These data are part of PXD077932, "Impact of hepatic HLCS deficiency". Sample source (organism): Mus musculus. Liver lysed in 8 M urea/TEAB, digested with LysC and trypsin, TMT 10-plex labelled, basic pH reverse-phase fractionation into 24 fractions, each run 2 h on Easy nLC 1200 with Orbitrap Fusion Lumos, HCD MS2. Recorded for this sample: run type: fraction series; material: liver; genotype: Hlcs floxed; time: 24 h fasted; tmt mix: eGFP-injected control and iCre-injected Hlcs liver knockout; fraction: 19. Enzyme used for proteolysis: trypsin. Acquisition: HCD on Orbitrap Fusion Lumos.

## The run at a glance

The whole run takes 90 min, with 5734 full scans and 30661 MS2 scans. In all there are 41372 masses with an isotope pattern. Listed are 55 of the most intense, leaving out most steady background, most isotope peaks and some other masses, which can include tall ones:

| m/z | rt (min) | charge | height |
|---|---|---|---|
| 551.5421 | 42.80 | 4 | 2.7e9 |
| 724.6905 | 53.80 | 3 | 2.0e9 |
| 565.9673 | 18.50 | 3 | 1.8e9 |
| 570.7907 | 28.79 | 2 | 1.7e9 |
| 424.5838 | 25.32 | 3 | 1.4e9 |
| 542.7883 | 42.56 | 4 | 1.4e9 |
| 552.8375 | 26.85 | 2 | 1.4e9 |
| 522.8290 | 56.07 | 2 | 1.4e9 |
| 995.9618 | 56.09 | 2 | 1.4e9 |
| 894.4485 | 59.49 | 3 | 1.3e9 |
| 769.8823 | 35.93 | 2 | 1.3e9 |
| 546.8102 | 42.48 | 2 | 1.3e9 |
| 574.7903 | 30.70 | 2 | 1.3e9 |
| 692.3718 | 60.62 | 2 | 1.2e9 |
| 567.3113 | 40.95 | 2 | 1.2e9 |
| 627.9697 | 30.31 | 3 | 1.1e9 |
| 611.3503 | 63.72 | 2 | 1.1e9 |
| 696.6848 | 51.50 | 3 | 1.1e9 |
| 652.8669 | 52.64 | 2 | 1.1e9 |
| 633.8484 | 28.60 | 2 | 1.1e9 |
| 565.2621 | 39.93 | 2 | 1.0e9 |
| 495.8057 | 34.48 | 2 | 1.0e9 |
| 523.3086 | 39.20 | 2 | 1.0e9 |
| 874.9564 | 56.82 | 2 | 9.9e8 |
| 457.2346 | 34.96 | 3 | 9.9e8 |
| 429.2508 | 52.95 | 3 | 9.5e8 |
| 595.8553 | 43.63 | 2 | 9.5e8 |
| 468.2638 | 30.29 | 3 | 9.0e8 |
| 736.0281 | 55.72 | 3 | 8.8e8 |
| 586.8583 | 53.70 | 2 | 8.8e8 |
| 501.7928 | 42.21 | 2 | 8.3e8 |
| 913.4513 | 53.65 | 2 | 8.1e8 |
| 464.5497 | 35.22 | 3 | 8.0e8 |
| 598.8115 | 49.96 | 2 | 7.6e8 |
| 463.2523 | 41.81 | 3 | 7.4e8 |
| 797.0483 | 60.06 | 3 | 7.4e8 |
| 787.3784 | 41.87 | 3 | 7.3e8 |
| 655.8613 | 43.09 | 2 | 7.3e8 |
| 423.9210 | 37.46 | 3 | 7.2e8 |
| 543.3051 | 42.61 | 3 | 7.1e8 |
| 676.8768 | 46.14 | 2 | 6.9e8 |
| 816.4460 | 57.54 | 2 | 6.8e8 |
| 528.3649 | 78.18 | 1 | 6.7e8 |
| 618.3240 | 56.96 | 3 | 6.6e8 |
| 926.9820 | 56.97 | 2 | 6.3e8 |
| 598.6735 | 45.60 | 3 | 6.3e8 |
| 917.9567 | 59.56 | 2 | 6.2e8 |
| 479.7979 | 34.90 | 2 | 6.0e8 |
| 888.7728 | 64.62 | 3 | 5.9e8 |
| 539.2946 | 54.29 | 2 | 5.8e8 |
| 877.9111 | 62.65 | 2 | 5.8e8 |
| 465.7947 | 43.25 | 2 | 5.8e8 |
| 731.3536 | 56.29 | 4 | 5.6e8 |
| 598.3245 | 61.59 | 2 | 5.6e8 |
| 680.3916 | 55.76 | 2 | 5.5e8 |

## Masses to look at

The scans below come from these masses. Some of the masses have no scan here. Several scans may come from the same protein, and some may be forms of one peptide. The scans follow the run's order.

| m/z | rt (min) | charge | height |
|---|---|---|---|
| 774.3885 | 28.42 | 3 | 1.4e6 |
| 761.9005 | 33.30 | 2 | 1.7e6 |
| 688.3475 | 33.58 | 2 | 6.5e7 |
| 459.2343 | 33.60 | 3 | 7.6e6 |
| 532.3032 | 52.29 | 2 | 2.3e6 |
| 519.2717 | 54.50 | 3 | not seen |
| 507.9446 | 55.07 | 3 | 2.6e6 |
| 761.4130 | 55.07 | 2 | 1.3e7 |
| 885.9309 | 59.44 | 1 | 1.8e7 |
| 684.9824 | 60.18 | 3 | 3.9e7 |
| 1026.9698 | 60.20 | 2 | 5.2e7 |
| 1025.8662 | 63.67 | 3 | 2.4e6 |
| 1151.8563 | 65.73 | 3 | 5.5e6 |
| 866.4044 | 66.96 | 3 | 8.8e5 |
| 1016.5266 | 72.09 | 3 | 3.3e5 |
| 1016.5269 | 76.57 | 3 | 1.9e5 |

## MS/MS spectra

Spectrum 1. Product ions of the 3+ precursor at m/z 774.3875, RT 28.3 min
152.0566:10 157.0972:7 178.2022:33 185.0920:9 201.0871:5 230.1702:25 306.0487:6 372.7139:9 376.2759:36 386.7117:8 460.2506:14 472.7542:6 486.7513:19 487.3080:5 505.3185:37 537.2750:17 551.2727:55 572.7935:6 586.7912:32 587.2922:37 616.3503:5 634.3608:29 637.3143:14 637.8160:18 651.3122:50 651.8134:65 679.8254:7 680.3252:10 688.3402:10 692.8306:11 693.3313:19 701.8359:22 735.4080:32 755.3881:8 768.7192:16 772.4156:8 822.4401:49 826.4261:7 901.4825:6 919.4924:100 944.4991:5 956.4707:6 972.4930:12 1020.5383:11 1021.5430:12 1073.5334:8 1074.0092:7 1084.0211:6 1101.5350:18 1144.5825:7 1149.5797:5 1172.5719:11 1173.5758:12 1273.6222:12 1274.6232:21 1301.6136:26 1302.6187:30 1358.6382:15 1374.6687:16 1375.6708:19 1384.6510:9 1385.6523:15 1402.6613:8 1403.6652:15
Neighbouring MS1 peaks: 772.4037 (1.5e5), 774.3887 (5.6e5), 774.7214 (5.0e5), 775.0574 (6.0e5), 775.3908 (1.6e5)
Peptide call: [TMT6plex]-REQEAEEAETPSTEEK[TMT6plex]
Match confidence: very high
Protein: m7GpppX diphosphatase (Dcps, Q9DAR7)
Annotated peaks:
- 376.28: y_1
- 505.32: y_2
- 634.36: y_3
- 735.41: y_4
- 822.44: y_5
- 919.49: y_6
- 460.25: y_6^2
- 1020.54: y_7
- 1149.58: y_8
- 772.42: b_4
- 386.71: b_4^2
- 972.49: b_6
- 486.75: b_6^2
- 1101.54: b_7
- 551.27: b_7^2
- 1172.57: b_8
- 586.79: b_8^2
- 1301.61: b_9
- 651.31: b_9^2
- 1402.66: b_10
- 701.84: b_10^2
- 487.31: y_2-H2O
- 616.35: y_3-H2O
- 901.48: y_6-H2O
- 755.39: b_4-NH3
- 826.43: b_5-NH3
- 1384.65: b_10-H2O
- 692.83: b_10-H2O^2
- 944.50: a_6
- 1144.58: a_8
- 1273.62: a_9
- 1374.67: a_10
- 768.72: parent-NH3^3
- 157.10: internal PS-CO
- 185.09: internal PS
- 201.09: internal EA
- 230.17: tag ion
- 587.29: b_8^2 isotope
- 651.81: b_9^2 isotope
- 1021.54: y_7 isotope
- 1173.58: b_8 isotope
- 1302.62: b_9 isotope
- 1375.67: a_10 isotope

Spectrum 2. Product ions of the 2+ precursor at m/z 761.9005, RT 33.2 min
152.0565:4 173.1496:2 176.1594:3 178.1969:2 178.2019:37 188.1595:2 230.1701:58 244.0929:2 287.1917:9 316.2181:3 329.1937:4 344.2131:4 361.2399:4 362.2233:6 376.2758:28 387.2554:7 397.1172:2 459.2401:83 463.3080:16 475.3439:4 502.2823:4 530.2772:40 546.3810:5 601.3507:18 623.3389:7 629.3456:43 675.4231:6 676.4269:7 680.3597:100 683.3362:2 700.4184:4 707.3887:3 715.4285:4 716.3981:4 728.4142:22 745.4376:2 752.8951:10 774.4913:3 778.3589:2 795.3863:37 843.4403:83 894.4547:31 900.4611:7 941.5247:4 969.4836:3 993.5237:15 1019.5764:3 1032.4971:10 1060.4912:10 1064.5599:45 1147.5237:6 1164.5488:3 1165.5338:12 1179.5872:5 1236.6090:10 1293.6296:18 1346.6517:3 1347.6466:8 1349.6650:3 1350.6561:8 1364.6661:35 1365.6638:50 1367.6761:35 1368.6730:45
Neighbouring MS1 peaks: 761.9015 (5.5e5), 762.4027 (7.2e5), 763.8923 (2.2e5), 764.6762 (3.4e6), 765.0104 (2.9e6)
Peptide call: [TMT6plex]-GGN[Deamidated]AVVDGC[Carbamidomethyl]SK[TMT6plex]
Match confidence: very high
Protein: Glutamate--cysteine ligase catalytic subunit (Gclc, P97494)
Annotated peaks:
- 376.28: y_1
- 463.31: y_2
- 623.34: y_3
- 680.36: y_4
- 795.39: y_5
- 894.45: y_6
- 993.52: y_7
- 1064.56: y_8
- 1179.59: y_9
- 1236.61: y_10
- 287.19: b_1
- 344.21: b_2
- 459.24: b_3
- 530.28: b_4
- 629.35: b_5
- 728.41: b_6
- 843.44: b_7
- 900.46: b_8
- 1060.49: b_9
- 1147.52: b_10
- 778.36: y_5-NH3
- 316.22: a_2
- 502.28: a_4
- 601.35: a_5
- 700.42: a_6
- 1032.50: a_9
- 752.90: parent-H2O^2
- 244.09: internal GN[Deamidated]A
- 230.17: tag ion

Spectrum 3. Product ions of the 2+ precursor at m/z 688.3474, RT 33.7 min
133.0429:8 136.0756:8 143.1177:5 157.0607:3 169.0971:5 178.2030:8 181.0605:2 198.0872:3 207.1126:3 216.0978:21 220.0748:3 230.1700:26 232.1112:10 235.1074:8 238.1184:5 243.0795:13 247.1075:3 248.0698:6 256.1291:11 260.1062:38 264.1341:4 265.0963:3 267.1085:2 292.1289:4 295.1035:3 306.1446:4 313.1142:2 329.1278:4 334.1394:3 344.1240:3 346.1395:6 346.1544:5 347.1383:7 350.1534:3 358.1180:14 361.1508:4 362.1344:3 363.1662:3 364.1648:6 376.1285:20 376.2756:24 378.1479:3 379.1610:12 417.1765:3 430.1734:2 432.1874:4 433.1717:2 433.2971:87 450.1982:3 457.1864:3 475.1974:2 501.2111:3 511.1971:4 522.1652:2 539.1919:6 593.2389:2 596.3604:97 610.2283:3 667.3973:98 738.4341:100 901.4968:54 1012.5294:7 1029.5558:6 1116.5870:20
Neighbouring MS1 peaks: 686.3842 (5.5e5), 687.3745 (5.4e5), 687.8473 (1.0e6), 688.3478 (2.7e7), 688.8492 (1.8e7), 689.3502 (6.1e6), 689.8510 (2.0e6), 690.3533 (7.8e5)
Peptide call: VC[Carbamidomethyl]SQYAAYGK[TMT6plex]
Match confidence: very high
Protein: Vitamin D-binding protein (Gc, P21614)
Annotated peaks:
- 376.28: y_1
- 433.30: y_2
- 596.36: y_3
- 667.40: y_4
- 738.43: y_5
- 901.50: y_6
- 1029.56: y_7
- 1116.59: y_8
- 260.11: b_2
- 347.14: b_3
- 475.20: b_4
- 1012.53: y_7-NH3
- 329.13: b_3-H2O
- 457.19: b_4-H2O
- 232.11: a_2
- 198.09: internal SQ-H2O
- 207.11: internal YA-CO
- 216.10: internal SQ
- 220.07: internal C[Carbamidomethyl]S-CO
- 235.11: internal YA
- 248.07: internal C[Carbamidomethyl]S
- 264.13: internal QY-CO
- 292.13: internal QY
- 306.14: internal YAA
- 358.12: internal C[Carbamidomethyl]SQ-H2O
- 361.15: internal SQY-H2O
- 363.17: internal QYA
- 376.13: internal C[Carbamidomethyl]SQ
- 379.16: internal SQY
- 450.20: internal SQYA
- 539.19: internal C[Carbamidomethyl]SQY
- 133.04: Imm-C(cam)
- 136.08: Imm-Y
- 230.17: tag ion

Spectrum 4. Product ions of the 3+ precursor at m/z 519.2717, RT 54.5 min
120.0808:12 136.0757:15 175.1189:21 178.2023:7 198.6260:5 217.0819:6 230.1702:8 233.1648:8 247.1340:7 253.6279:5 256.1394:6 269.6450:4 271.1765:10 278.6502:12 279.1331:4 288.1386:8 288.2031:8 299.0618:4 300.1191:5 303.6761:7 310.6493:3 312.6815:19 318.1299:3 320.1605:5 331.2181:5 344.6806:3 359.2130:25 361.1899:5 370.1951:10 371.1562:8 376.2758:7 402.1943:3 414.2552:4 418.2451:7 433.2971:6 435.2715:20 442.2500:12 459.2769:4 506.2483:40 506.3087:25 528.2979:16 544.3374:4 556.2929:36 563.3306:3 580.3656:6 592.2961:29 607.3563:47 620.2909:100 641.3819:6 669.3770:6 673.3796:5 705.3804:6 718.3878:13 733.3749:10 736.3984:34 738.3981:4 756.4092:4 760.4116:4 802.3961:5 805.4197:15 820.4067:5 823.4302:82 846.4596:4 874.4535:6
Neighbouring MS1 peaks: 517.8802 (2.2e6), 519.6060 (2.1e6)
Peptide call: [TMT6plex]-EM[Oxidation]NLSETAFIR
Match confidence: very high
Protein: Phenazine biosynthesis-like domain-containing protein 1 (Pbld1, Q9DCG6)
Annotated peaks:
- 175.12: y_1
- 288.20: y_2
- 435.27: y_3
- 506.31: y_4
- 607.36: y_5
- 736.40: y_6
- 823.43: y_7
- 359.21: b_1
- 506.25: b_2
- 620.29: b_3
- 733.37: b_4
- 820.41: b_5
- 271.18: y_2-NH3
- 418.25: y_3-NH3
- 718.39: y_6-H2O
- 805.42: y_7-H2O
- 442.25: b_2-CH4SO
- 556.29: b_3-CH4SO
- 669.38: b_4-CH4SO
- 756.41: b_5-CH4SO
- 802.40: b_5-H2O
- 331.22: a_1
- 592.30: a_3
- 705.38: a_4
- 217.08: internal SE
- 300.12: internal SET-H2O
- 318.13: internal SET
- 320.16: internal TAF
- 120.08: Imm-F
- 230.17: tag ion

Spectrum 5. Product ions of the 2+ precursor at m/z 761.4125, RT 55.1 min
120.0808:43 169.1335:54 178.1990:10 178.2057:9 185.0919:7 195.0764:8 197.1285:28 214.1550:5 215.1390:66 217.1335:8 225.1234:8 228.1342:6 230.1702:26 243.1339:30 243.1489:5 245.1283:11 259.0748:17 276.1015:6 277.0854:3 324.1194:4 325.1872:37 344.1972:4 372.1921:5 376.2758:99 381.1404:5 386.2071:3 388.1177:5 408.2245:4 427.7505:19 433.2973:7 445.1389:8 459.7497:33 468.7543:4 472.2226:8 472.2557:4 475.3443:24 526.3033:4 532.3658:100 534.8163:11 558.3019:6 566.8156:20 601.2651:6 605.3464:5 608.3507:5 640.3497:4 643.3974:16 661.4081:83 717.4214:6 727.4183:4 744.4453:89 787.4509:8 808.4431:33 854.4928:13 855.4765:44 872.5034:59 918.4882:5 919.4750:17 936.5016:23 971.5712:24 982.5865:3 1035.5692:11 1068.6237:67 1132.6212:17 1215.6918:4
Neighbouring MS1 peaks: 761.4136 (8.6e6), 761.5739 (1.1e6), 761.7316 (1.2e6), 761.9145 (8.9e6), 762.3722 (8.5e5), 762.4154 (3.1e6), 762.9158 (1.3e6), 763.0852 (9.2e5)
Peptide call: ELFPVQM[Oxidation]EGVK[TMT6plex]
Match confidence: very high
Protein: Mitochondrial import receptor subunit TOM40 homolog (Tomm40, Q9QYA2)
Annotated peaks:
- 376.28: y_1
- 475.34: y_2
- 532.37: y_3
- 661.41: y_4
- 808.44: y_5
- 936.50: y_6
- 468.75: y_6^2
- 1035.57: y_7
- 1132.62: y_8
- 566.82: y_8^2
- 640.35: y_9^2
- 243.13: b_2
- 643.40: y_4-H2O
- 744.45: y_5-CH4SO
- 872.50: y_6-CH4SO
- 918.49: y_6-H2O
- 919.48: y_6-NH3
- 459.75: y_6-H2O^2
- 971.57: y_7-CH4SO
- 1068.62: y_8-CH4SO
- 534.82: y_8-CH4SO^2
- 558.30: y_8-NH3^2
- 1215.69: y_9-CH4SO
- 608.35: y_9-CH4SO^2
- 225.12: b_2-H2O
- 372.19: b_3-H2O
- 215.14: a_2
- 169.13: internal PV-CO
- 197.13: internal PV
- 217.13: internal FP-CO
- 228.13: internal VQ
- 245.13: internal FP
- 259.07: internal M[Oxidation]E-H2O
- 276.10: internal QM[Oxidation]
- 277.09: internal M[Oxidation]E
- 325.19: internal PVQ
- 344.20: internal FPV
- 472.22: internal PVQM[Oxidation]
- 472.26: internal FPVQ
- 601.27: internal PVQM[Oxidation]E
- 120.08: Imm-F
- 230.17: tag ion

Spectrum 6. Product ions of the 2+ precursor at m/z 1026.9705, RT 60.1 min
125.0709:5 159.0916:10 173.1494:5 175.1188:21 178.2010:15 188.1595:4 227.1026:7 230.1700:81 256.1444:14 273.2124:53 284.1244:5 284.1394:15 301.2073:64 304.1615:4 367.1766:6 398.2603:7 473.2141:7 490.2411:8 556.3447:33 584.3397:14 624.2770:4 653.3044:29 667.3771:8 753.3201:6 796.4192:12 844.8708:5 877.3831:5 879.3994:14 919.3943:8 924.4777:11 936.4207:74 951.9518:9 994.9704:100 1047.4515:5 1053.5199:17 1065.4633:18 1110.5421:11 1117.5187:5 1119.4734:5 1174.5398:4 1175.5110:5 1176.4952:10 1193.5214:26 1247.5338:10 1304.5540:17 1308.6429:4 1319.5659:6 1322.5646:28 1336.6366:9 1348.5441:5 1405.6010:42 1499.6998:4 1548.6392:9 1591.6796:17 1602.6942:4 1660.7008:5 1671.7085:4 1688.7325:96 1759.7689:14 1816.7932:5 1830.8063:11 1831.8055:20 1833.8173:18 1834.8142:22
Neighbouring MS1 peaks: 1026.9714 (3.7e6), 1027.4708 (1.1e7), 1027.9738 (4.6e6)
Peptide call: [TMT6plex]-APWM[Oxidation]EQEGPEYWER
Match confidence: very high
Protein: H-2 class I histocompatibility antigen, Q10 alpha chain (H2-Q10, P01898) (or a close relative)
Annotated peaks:
- 175.12: y_1
- 304.16: y_2
- 490.24: y_3
- 653.30: y_4
- 879.40: y_6
- 936.42: y_7
- 1065.46: y_8
- 1193.52: y_9
- 1322.56: y_10
- 301.21: b_1
- 398.26: b_2
- 584.34: b_3
- 1117.52: b_7
- 1174.54: b_8
- 473.21: y_3-NH3
- 919.39: y_7-NH3
- 1047.45: y_8-H2O
- 1175.51: y_9-H2O
- 1176.50: y_9-NH3
- 1304.55: y_10-H2O
- 1405.60: y_11-CH4SO
- 1591.68: y_12-CH4SO
- 1688.73: y_13-CH4SO
- 667.38: b_4-CH4SO
- 796.42: b_5-CH4SO
- 924.48: b_6-CH4SO
- 1053.52: b_7-CH4SO
- 1110.54: b_8-CH4SO
- 1336.64: b_10-CH4SO
- 1499.70: b_11-CH4SO
- 273.21: a_1
- 556.34: a_3
- 994.97: parent-CH4SO^2
- 227.10: internal PE
- 256.14: internal PW-CO
- 284.12: internal EGP
- 284.14: internal PW
- 159.09: Imm-W
- 230.17: tag ion

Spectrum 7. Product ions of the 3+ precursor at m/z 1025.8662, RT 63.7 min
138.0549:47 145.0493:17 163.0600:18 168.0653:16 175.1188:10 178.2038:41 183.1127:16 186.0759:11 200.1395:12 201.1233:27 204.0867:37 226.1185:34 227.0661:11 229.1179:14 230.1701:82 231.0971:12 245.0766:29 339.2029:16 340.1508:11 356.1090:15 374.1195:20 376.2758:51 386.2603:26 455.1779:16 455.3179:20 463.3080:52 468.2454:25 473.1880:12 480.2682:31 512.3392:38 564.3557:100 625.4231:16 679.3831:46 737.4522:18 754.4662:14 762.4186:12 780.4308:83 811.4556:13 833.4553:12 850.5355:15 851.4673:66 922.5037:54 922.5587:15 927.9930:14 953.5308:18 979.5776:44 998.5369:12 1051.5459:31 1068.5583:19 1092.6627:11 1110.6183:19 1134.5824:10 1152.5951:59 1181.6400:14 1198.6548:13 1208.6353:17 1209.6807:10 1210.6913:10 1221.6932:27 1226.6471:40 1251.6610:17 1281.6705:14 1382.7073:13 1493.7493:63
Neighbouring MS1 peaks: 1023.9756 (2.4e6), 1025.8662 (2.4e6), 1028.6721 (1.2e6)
Peptide call: EVEDELGPK[TMT6plex]PQLEMVTEAATDTSK[TMT6plex]
Match confidence: very high
Protein: Lon protease homolog, mitochondrial (Lonp1, Q8CGK3)
Annotated peaks:
- 376.28: y_1
- 463.31: y_2
- 564.36: y_3
- 679.38: y_4
- 780.43: y_5
- 851.47: y_6
- 922.50: y_7
- 1051.55: y_8
- 1152.60: y_9
- 1251.66: y_10
- 1382.71: y_11
- 229.12: b_2
- 473.19: b_4
- 1226.65: b_9
- 762.42: y_5-H2O
- 833.46: y_6-H2O
- 1134.58: y_9-H2O
- 1493.75: y_12-H2O
- 340.15: b_3-H2O
- 455.18: b_4-H2O
- 1208.64: b_9-H2O
- 201.12: a_2
- 1198.65: a_9
- 226.12: internal PQ
- 227.07: internal ED-H2O
- 231.10: internal TE
- 245.08: internal ED
- 339.20: internal PQL
- 356.11: internal EDE-H2O
- 374.12: internal EDE
- 455.32: internal PK[TMT6plex]
- 468.25: internal PQLE
- 512.34: internal GPK[TMT6plex]
- 625.42: internal LGPK[TMT6plex]
- 922.56: internal PK[TMT6plex]PQLE
- 230.17: tag ion

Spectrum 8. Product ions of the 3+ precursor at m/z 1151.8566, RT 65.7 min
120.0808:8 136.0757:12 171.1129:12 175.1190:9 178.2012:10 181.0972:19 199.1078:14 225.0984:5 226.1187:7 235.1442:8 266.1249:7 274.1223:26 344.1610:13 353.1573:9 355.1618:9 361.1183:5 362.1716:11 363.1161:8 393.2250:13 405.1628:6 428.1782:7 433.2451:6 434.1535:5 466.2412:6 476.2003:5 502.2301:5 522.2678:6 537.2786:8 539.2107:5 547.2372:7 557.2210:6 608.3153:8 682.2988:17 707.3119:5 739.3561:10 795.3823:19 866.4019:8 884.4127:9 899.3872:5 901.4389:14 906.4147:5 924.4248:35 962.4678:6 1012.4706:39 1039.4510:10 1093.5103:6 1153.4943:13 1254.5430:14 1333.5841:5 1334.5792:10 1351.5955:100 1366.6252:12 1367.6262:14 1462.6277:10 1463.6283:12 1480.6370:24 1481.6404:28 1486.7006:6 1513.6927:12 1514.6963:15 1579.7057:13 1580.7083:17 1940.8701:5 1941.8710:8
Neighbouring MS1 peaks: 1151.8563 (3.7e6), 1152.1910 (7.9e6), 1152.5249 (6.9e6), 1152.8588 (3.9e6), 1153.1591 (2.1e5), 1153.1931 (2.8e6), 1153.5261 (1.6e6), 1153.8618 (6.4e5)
Peptide call: LC[Carbamidomethyl]MAALSHQPQEFPTYVEPTNDEIC[Carbamidomethyl]EAFR
Match confidence: very high
Protein: Vitamin D-binding protein (Gc, P21614)
Annotated peaks:
- 175.12: y_1
- 393.23: y_3
- 522.27: y_4
- 682.30: y_5
- 795.38: y_6
- 924.42: y_7
- 1039.45: y_8
- 1153.49: y_9
- 1254.54: y_10
- 1351.60: y_11
- 1480.64: y_12
- 1579.71: y_13
- 1940.87: y_16
- 274.12: b_2
- 405.16: b_3
- 476.20: b_4
- 547.24: b_5
- 884.41: b_8
- 1012.47: b_9
- 1366.63: b_12
- 1513.69: b_13
- 906.41: y_7-H2O
- 1333.58: y_11-H2O
- 1334.58: y_11-NH3
- 1462.63: y_12-H2O
- 866.40: b_8-H2O
- 171.11: internal PT-CO
- 181.10: internal PT-H2O
- 199.11: internal PT
- 225.10: internal SH
- 226.12: internal QP
- 266.12: internal HQ
- 344.16: internal PTY-H2O
- 353.16: internal SHQ
- 355.16: internal PQE
- 361.12: internal C[Carbamidomethyl]EA
- 362.17: internal PTY
- 363.12: internal C[Carbamidomethyl]MA
- 428.18: internal PTND
- 434.15: internal C[Carbamidomethyl]MAA
- 466.24: internal LSHQ
- 502.23: internal PQEF
- 557.22: internal PTNDE
- 120.08: Imm-F
- 136.08: Imm-Y
- 1367.63: b_12 isotope
- 1463.63: y_12-H2O isotope
- 1481.64: y_12 isotope
- 1514.70: b_13 isotope
- 1580.71: y_13 isotope
- 1941.87: y_16 isotope

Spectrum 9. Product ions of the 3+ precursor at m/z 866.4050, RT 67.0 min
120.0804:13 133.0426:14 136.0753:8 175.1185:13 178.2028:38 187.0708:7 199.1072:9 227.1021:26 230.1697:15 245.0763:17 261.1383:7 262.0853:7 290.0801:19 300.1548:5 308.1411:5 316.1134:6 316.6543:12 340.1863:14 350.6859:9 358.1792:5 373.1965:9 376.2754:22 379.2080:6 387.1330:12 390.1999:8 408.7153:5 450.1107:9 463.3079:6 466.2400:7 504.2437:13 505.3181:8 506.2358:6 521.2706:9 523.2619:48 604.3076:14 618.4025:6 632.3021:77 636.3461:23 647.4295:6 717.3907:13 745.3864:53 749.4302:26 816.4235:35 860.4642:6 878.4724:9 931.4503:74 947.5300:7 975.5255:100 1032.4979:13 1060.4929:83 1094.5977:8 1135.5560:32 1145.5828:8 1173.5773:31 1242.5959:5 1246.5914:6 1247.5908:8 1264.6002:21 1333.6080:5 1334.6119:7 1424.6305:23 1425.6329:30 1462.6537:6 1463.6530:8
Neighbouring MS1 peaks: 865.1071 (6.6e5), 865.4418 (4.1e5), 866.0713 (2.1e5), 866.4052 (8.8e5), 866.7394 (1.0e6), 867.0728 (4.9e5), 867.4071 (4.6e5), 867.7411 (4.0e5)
Peptide call: [TMT6plex]-C[Carbamidomethyl]NQIADELC[Carbamidomethyl]EC[Carbamidomethyl]PELLGSGFR
Match confidence: very high
Protein: Glutamate--cysteine ligase catalytic subunit (Gclc, P97494)
Annotated peaks:
- 175.12: y_1
- 379.21: y_3
- 466.24: y_4
- 523.26: y_5
- 636.35: y_6
- 749.43: y_7
- 878.47: y_8
- 975.53: y_9
- 1135.56: y_10
- 1264.60: y_11
- 1424.63: y_12
- 390.20: b_1
- 504.24: b_2
- 632.30: b_3
- 745.39: b_4
- 816.42: b_5
- 931.45: b_6
- 1060.49: b_7
- 1173.58: b_8
- 1333.61: b_9
- 1462.65: b_10
- 506.24: y_5-NH3
- 860.46: y_8-H2O
- 1246.59: y_11-H2O
- 604.31: a_3
- 717.39: a_4
- 1032.50: a_7
- 1145.58: a_8
- 187.07: internal AD
- 199.11: internal PE-CO
- 227.10: internal PE
- 245.08: internal DE
- 262.09: internal C[Carbamidomethyl]E-CO
- 290.08: internal C[Carbamidomethyl]E
- 300.15: internal IAD
- 316.11: internal ADE
- 340.19: internal PEL
- 387.13: internal EC[Carbamidomethyl]P
- 450.11: internal C[Carbamidomethyl]EC[Carbamidomethyl]
- 120.08: Imm-F
- 133.04: Imm-C(cam)
- 230.17: tag ion
- 1247.59: y_11-H2O isotope
- 1334.61: b_9 isotope
- 1425.63: y_12 isotope
- 1463.65: b_10 isotope

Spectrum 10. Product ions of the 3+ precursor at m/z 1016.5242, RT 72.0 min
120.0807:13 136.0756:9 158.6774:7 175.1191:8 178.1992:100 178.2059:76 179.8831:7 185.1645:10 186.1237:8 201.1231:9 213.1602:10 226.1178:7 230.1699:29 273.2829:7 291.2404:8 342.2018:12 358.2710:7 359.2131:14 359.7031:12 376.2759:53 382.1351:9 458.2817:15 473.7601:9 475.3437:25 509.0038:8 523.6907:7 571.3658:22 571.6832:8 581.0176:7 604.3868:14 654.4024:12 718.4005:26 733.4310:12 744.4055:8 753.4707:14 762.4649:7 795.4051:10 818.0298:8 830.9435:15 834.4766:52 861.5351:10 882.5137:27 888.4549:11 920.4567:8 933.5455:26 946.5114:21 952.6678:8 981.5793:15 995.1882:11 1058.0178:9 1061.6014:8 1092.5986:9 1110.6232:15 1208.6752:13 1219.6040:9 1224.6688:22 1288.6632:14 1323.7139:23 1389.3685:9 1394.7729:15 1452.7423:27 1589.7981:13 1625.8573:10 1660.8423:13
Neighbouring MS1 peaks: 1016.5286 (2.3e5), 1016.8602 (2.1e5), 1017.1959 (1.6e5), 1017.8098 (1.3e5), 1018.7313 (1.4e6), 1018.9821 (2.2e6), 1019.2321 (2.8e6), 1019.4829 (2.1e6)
Peptide call: [TMT6plex]-EVLM[Oxidation]VEVENVAHEDFQVTEEVK[TMT6plex]
Match confidence: very high
Protein: Lon protease homolog, mitochondrial (Lonp1, Q8CGK3)
Annotated peaks:
- 376.28: y_1
- 475.34: y_2
- 604.39: y_3
- 733.43: y_4
- 834.48: y_5
- 933.55: y_6
- 1061.60: y_7
- 1208.68: y_8
- 1452.74: y_10
- 1589.80: y_11
- 795.41: y_11^2
- 1660.84: y_12
- 359.21: b_1
- 458.28: b_2
- 571.37: b_3
- 718.40: b_4
- 946.51: b_6
- 1288.66: b_9
- 920.46: b_14^2
- 1058.02: b_16^2
- 654.40: b_4-CH4SO
- 753.47: b_5-CH4SO
- 882.51: b_6-CH4SO
- 981.58: b_7-CH4SO
- 1110.62: b_8-CH4SO
- 1224.67: b_9-CH4SO
- 1394.77: b_11-CH4SO
- 995.19: parent-CH4SO^3
- 185.16: internal VL-CO
- 201.12: internal VT
- 213.16: internal VL
- 382.14: internal HED
- 120.08: Imm-F
- 230.17: tag ion

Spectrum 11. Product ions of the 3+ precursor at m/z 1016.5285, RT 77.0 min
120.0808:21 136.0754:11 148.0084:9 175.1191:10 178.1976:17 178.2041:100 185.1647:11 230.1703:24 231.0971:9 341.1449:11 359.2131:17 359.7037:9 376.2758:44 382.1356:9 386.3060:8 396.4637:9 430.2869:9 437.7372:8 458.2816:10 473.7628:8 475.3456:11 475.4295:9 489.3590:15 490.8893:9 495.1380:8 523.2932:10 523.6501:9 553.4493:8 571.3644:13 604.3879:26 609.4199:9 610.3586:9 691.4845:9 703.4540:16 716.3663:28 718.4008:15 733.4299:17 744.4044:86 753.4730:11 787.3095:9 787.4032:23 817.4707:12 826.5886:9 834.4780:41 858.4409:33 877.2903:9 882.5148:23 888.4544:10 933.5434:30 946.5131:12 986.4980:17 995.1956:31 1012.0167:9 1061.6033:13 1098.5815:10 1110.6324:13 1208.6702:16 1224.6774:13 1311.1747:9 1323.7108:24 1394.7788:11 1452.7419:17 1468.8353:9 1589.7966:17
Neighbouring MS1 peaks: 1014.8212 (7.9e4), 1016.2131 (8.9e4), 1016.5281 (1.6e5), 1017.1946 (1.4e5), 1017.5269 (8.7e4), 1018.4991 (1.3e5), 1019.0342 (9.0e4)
The same precursor as scan 10, but 5 min later. Shared peaks include scan 10's y_3, y_4, y_5, y_6, y_7, y_8, y_10 and y_11.
Peptide call: [TMT6plex]-EVLM[Oxidation]VEVENVAHEDFQVTEEVK[TMT6plex]
Match confidence: very high
Protein: Lon protease homolog, mitochondrial (Lonp1, Q8CGK3)
Annotated peaks:
- 376.28: y_1
- 475.35: y_2
- 604.39: y_3
- 733.43: y_4
- 834.48: y_5
- 933.54: y_6
- 1061.60: y_7
- 1208.67: y_8
- 1323.71: y_9
- 1452.74: y_10
- 1589.80: y_11
- 359.21: b_1
- 458.28: b_2
- 571.36: b_3
- 718.40: b_4
- 817.47: b_5
- 946.51: b_6
- 753.47: b_5-CH4SO
- 882.51: b_6-CH4SO
- 1110.63: b_8-CH4SO
- 1394.78: b_11-CH4SO
- 430.29: a_2
- 995.20: parent-CH4SO^3
- 382.14: internal HED
- 120.08: Imm-F
- 230.17: tag ion

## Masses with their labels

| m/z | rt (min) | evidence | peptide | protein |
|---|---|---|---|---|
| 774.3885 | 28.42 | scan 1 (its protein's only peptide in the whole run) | [TMT6plex]-REQEAEEAETPSTEEK[TMT6plex] | Dcps (rests on one peptide) |
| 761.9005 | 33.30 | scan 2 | [TMT6plex]-GGN[Deamidated]AVVDGC[Carbamidomethyl]SK[TMT6plex] | Gclc |
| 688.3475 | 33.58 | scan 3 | VC[Carbamidomethyl]SQYAAYGK[TMT6plex] | Gc |
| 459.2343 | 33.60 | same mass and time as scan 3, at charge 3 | VC[Carbamidomethyl]SQYAAYGK[TMT6plex] | Gc |
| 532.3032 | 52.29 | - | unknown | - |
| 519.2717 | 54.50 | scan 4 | [TMT6plex]-EM[Oxidation]NLSETAFIR | Pbld1 |
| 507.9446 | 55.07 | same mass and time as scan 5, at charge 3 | ELFPVQM[Oxidation]EGVK[TMT6plex] | Tomm40 |
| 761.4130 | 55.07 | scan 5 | ELFPVQM[Oxidation]EGVK[TMT6plex] | Tomm40 |
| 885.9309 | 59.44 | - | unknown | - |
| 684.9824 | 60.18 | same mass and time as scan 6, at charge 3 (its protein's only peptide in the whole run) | [TMT6plex]-APWM[Oxidation]EQEGPEYWER | H2-Q10 (or a close relative) (rests on one peptide) |
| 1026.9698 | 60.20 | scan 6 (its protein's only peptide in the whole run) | [TMT6plex]-APWM[Oxidation]EQEGPEYWER | H2-Q10 (or a close relative) (rests on one peptide) |
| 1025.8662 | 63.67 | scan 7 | EVEDELGPK[TMT6plex]PQLEMVTEAATDTSK[TMT6plex] | Lonp1 |
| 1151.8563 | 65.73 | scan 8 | LC[Carbamidomethyl]MAALSHQPQEFPTYVEPTNDEIC[Carbamidomethyl]EAFR | Gc |
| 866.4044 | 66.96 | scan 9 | [TMT6plex]-C[Carbamidomethyl]NQIADELC[Carbamidomethyl]EC[Carbamidomethyl]PELLGSGFR | Gclc |
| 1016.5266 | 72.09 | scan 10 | [TMT6plex]-EVLM[Oxidation]VEVENVAHEDFQVTEEVK[TMT6plex] | Lonp1 |
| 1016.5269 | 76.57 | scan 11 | [TMT6plex]-EVLM[Oxidation]VEVENVAHEDFQVTEEVK[TMT6plex] | Lonp1 |

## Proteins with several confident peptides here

- Scans 2 and 9: 2 peptides of Glutamate--cysteine ligase catalytic subunit (Gclc, P97494). These scans cover residues 493-503 and 605-624 of its 637 residues.
- Scans 3 and 8: 2 peptides of Vitamin D-binding protein (Gc, P21614). These scans cover residues 121-149 and 219-228 of its 476 residues.
- Scans 7, 10 and 11: 2 peptides of Lon protease homolog, mitochondrial (Lonp1, Q8CGK3). These scans cover residues 234-279 of its 949 residues.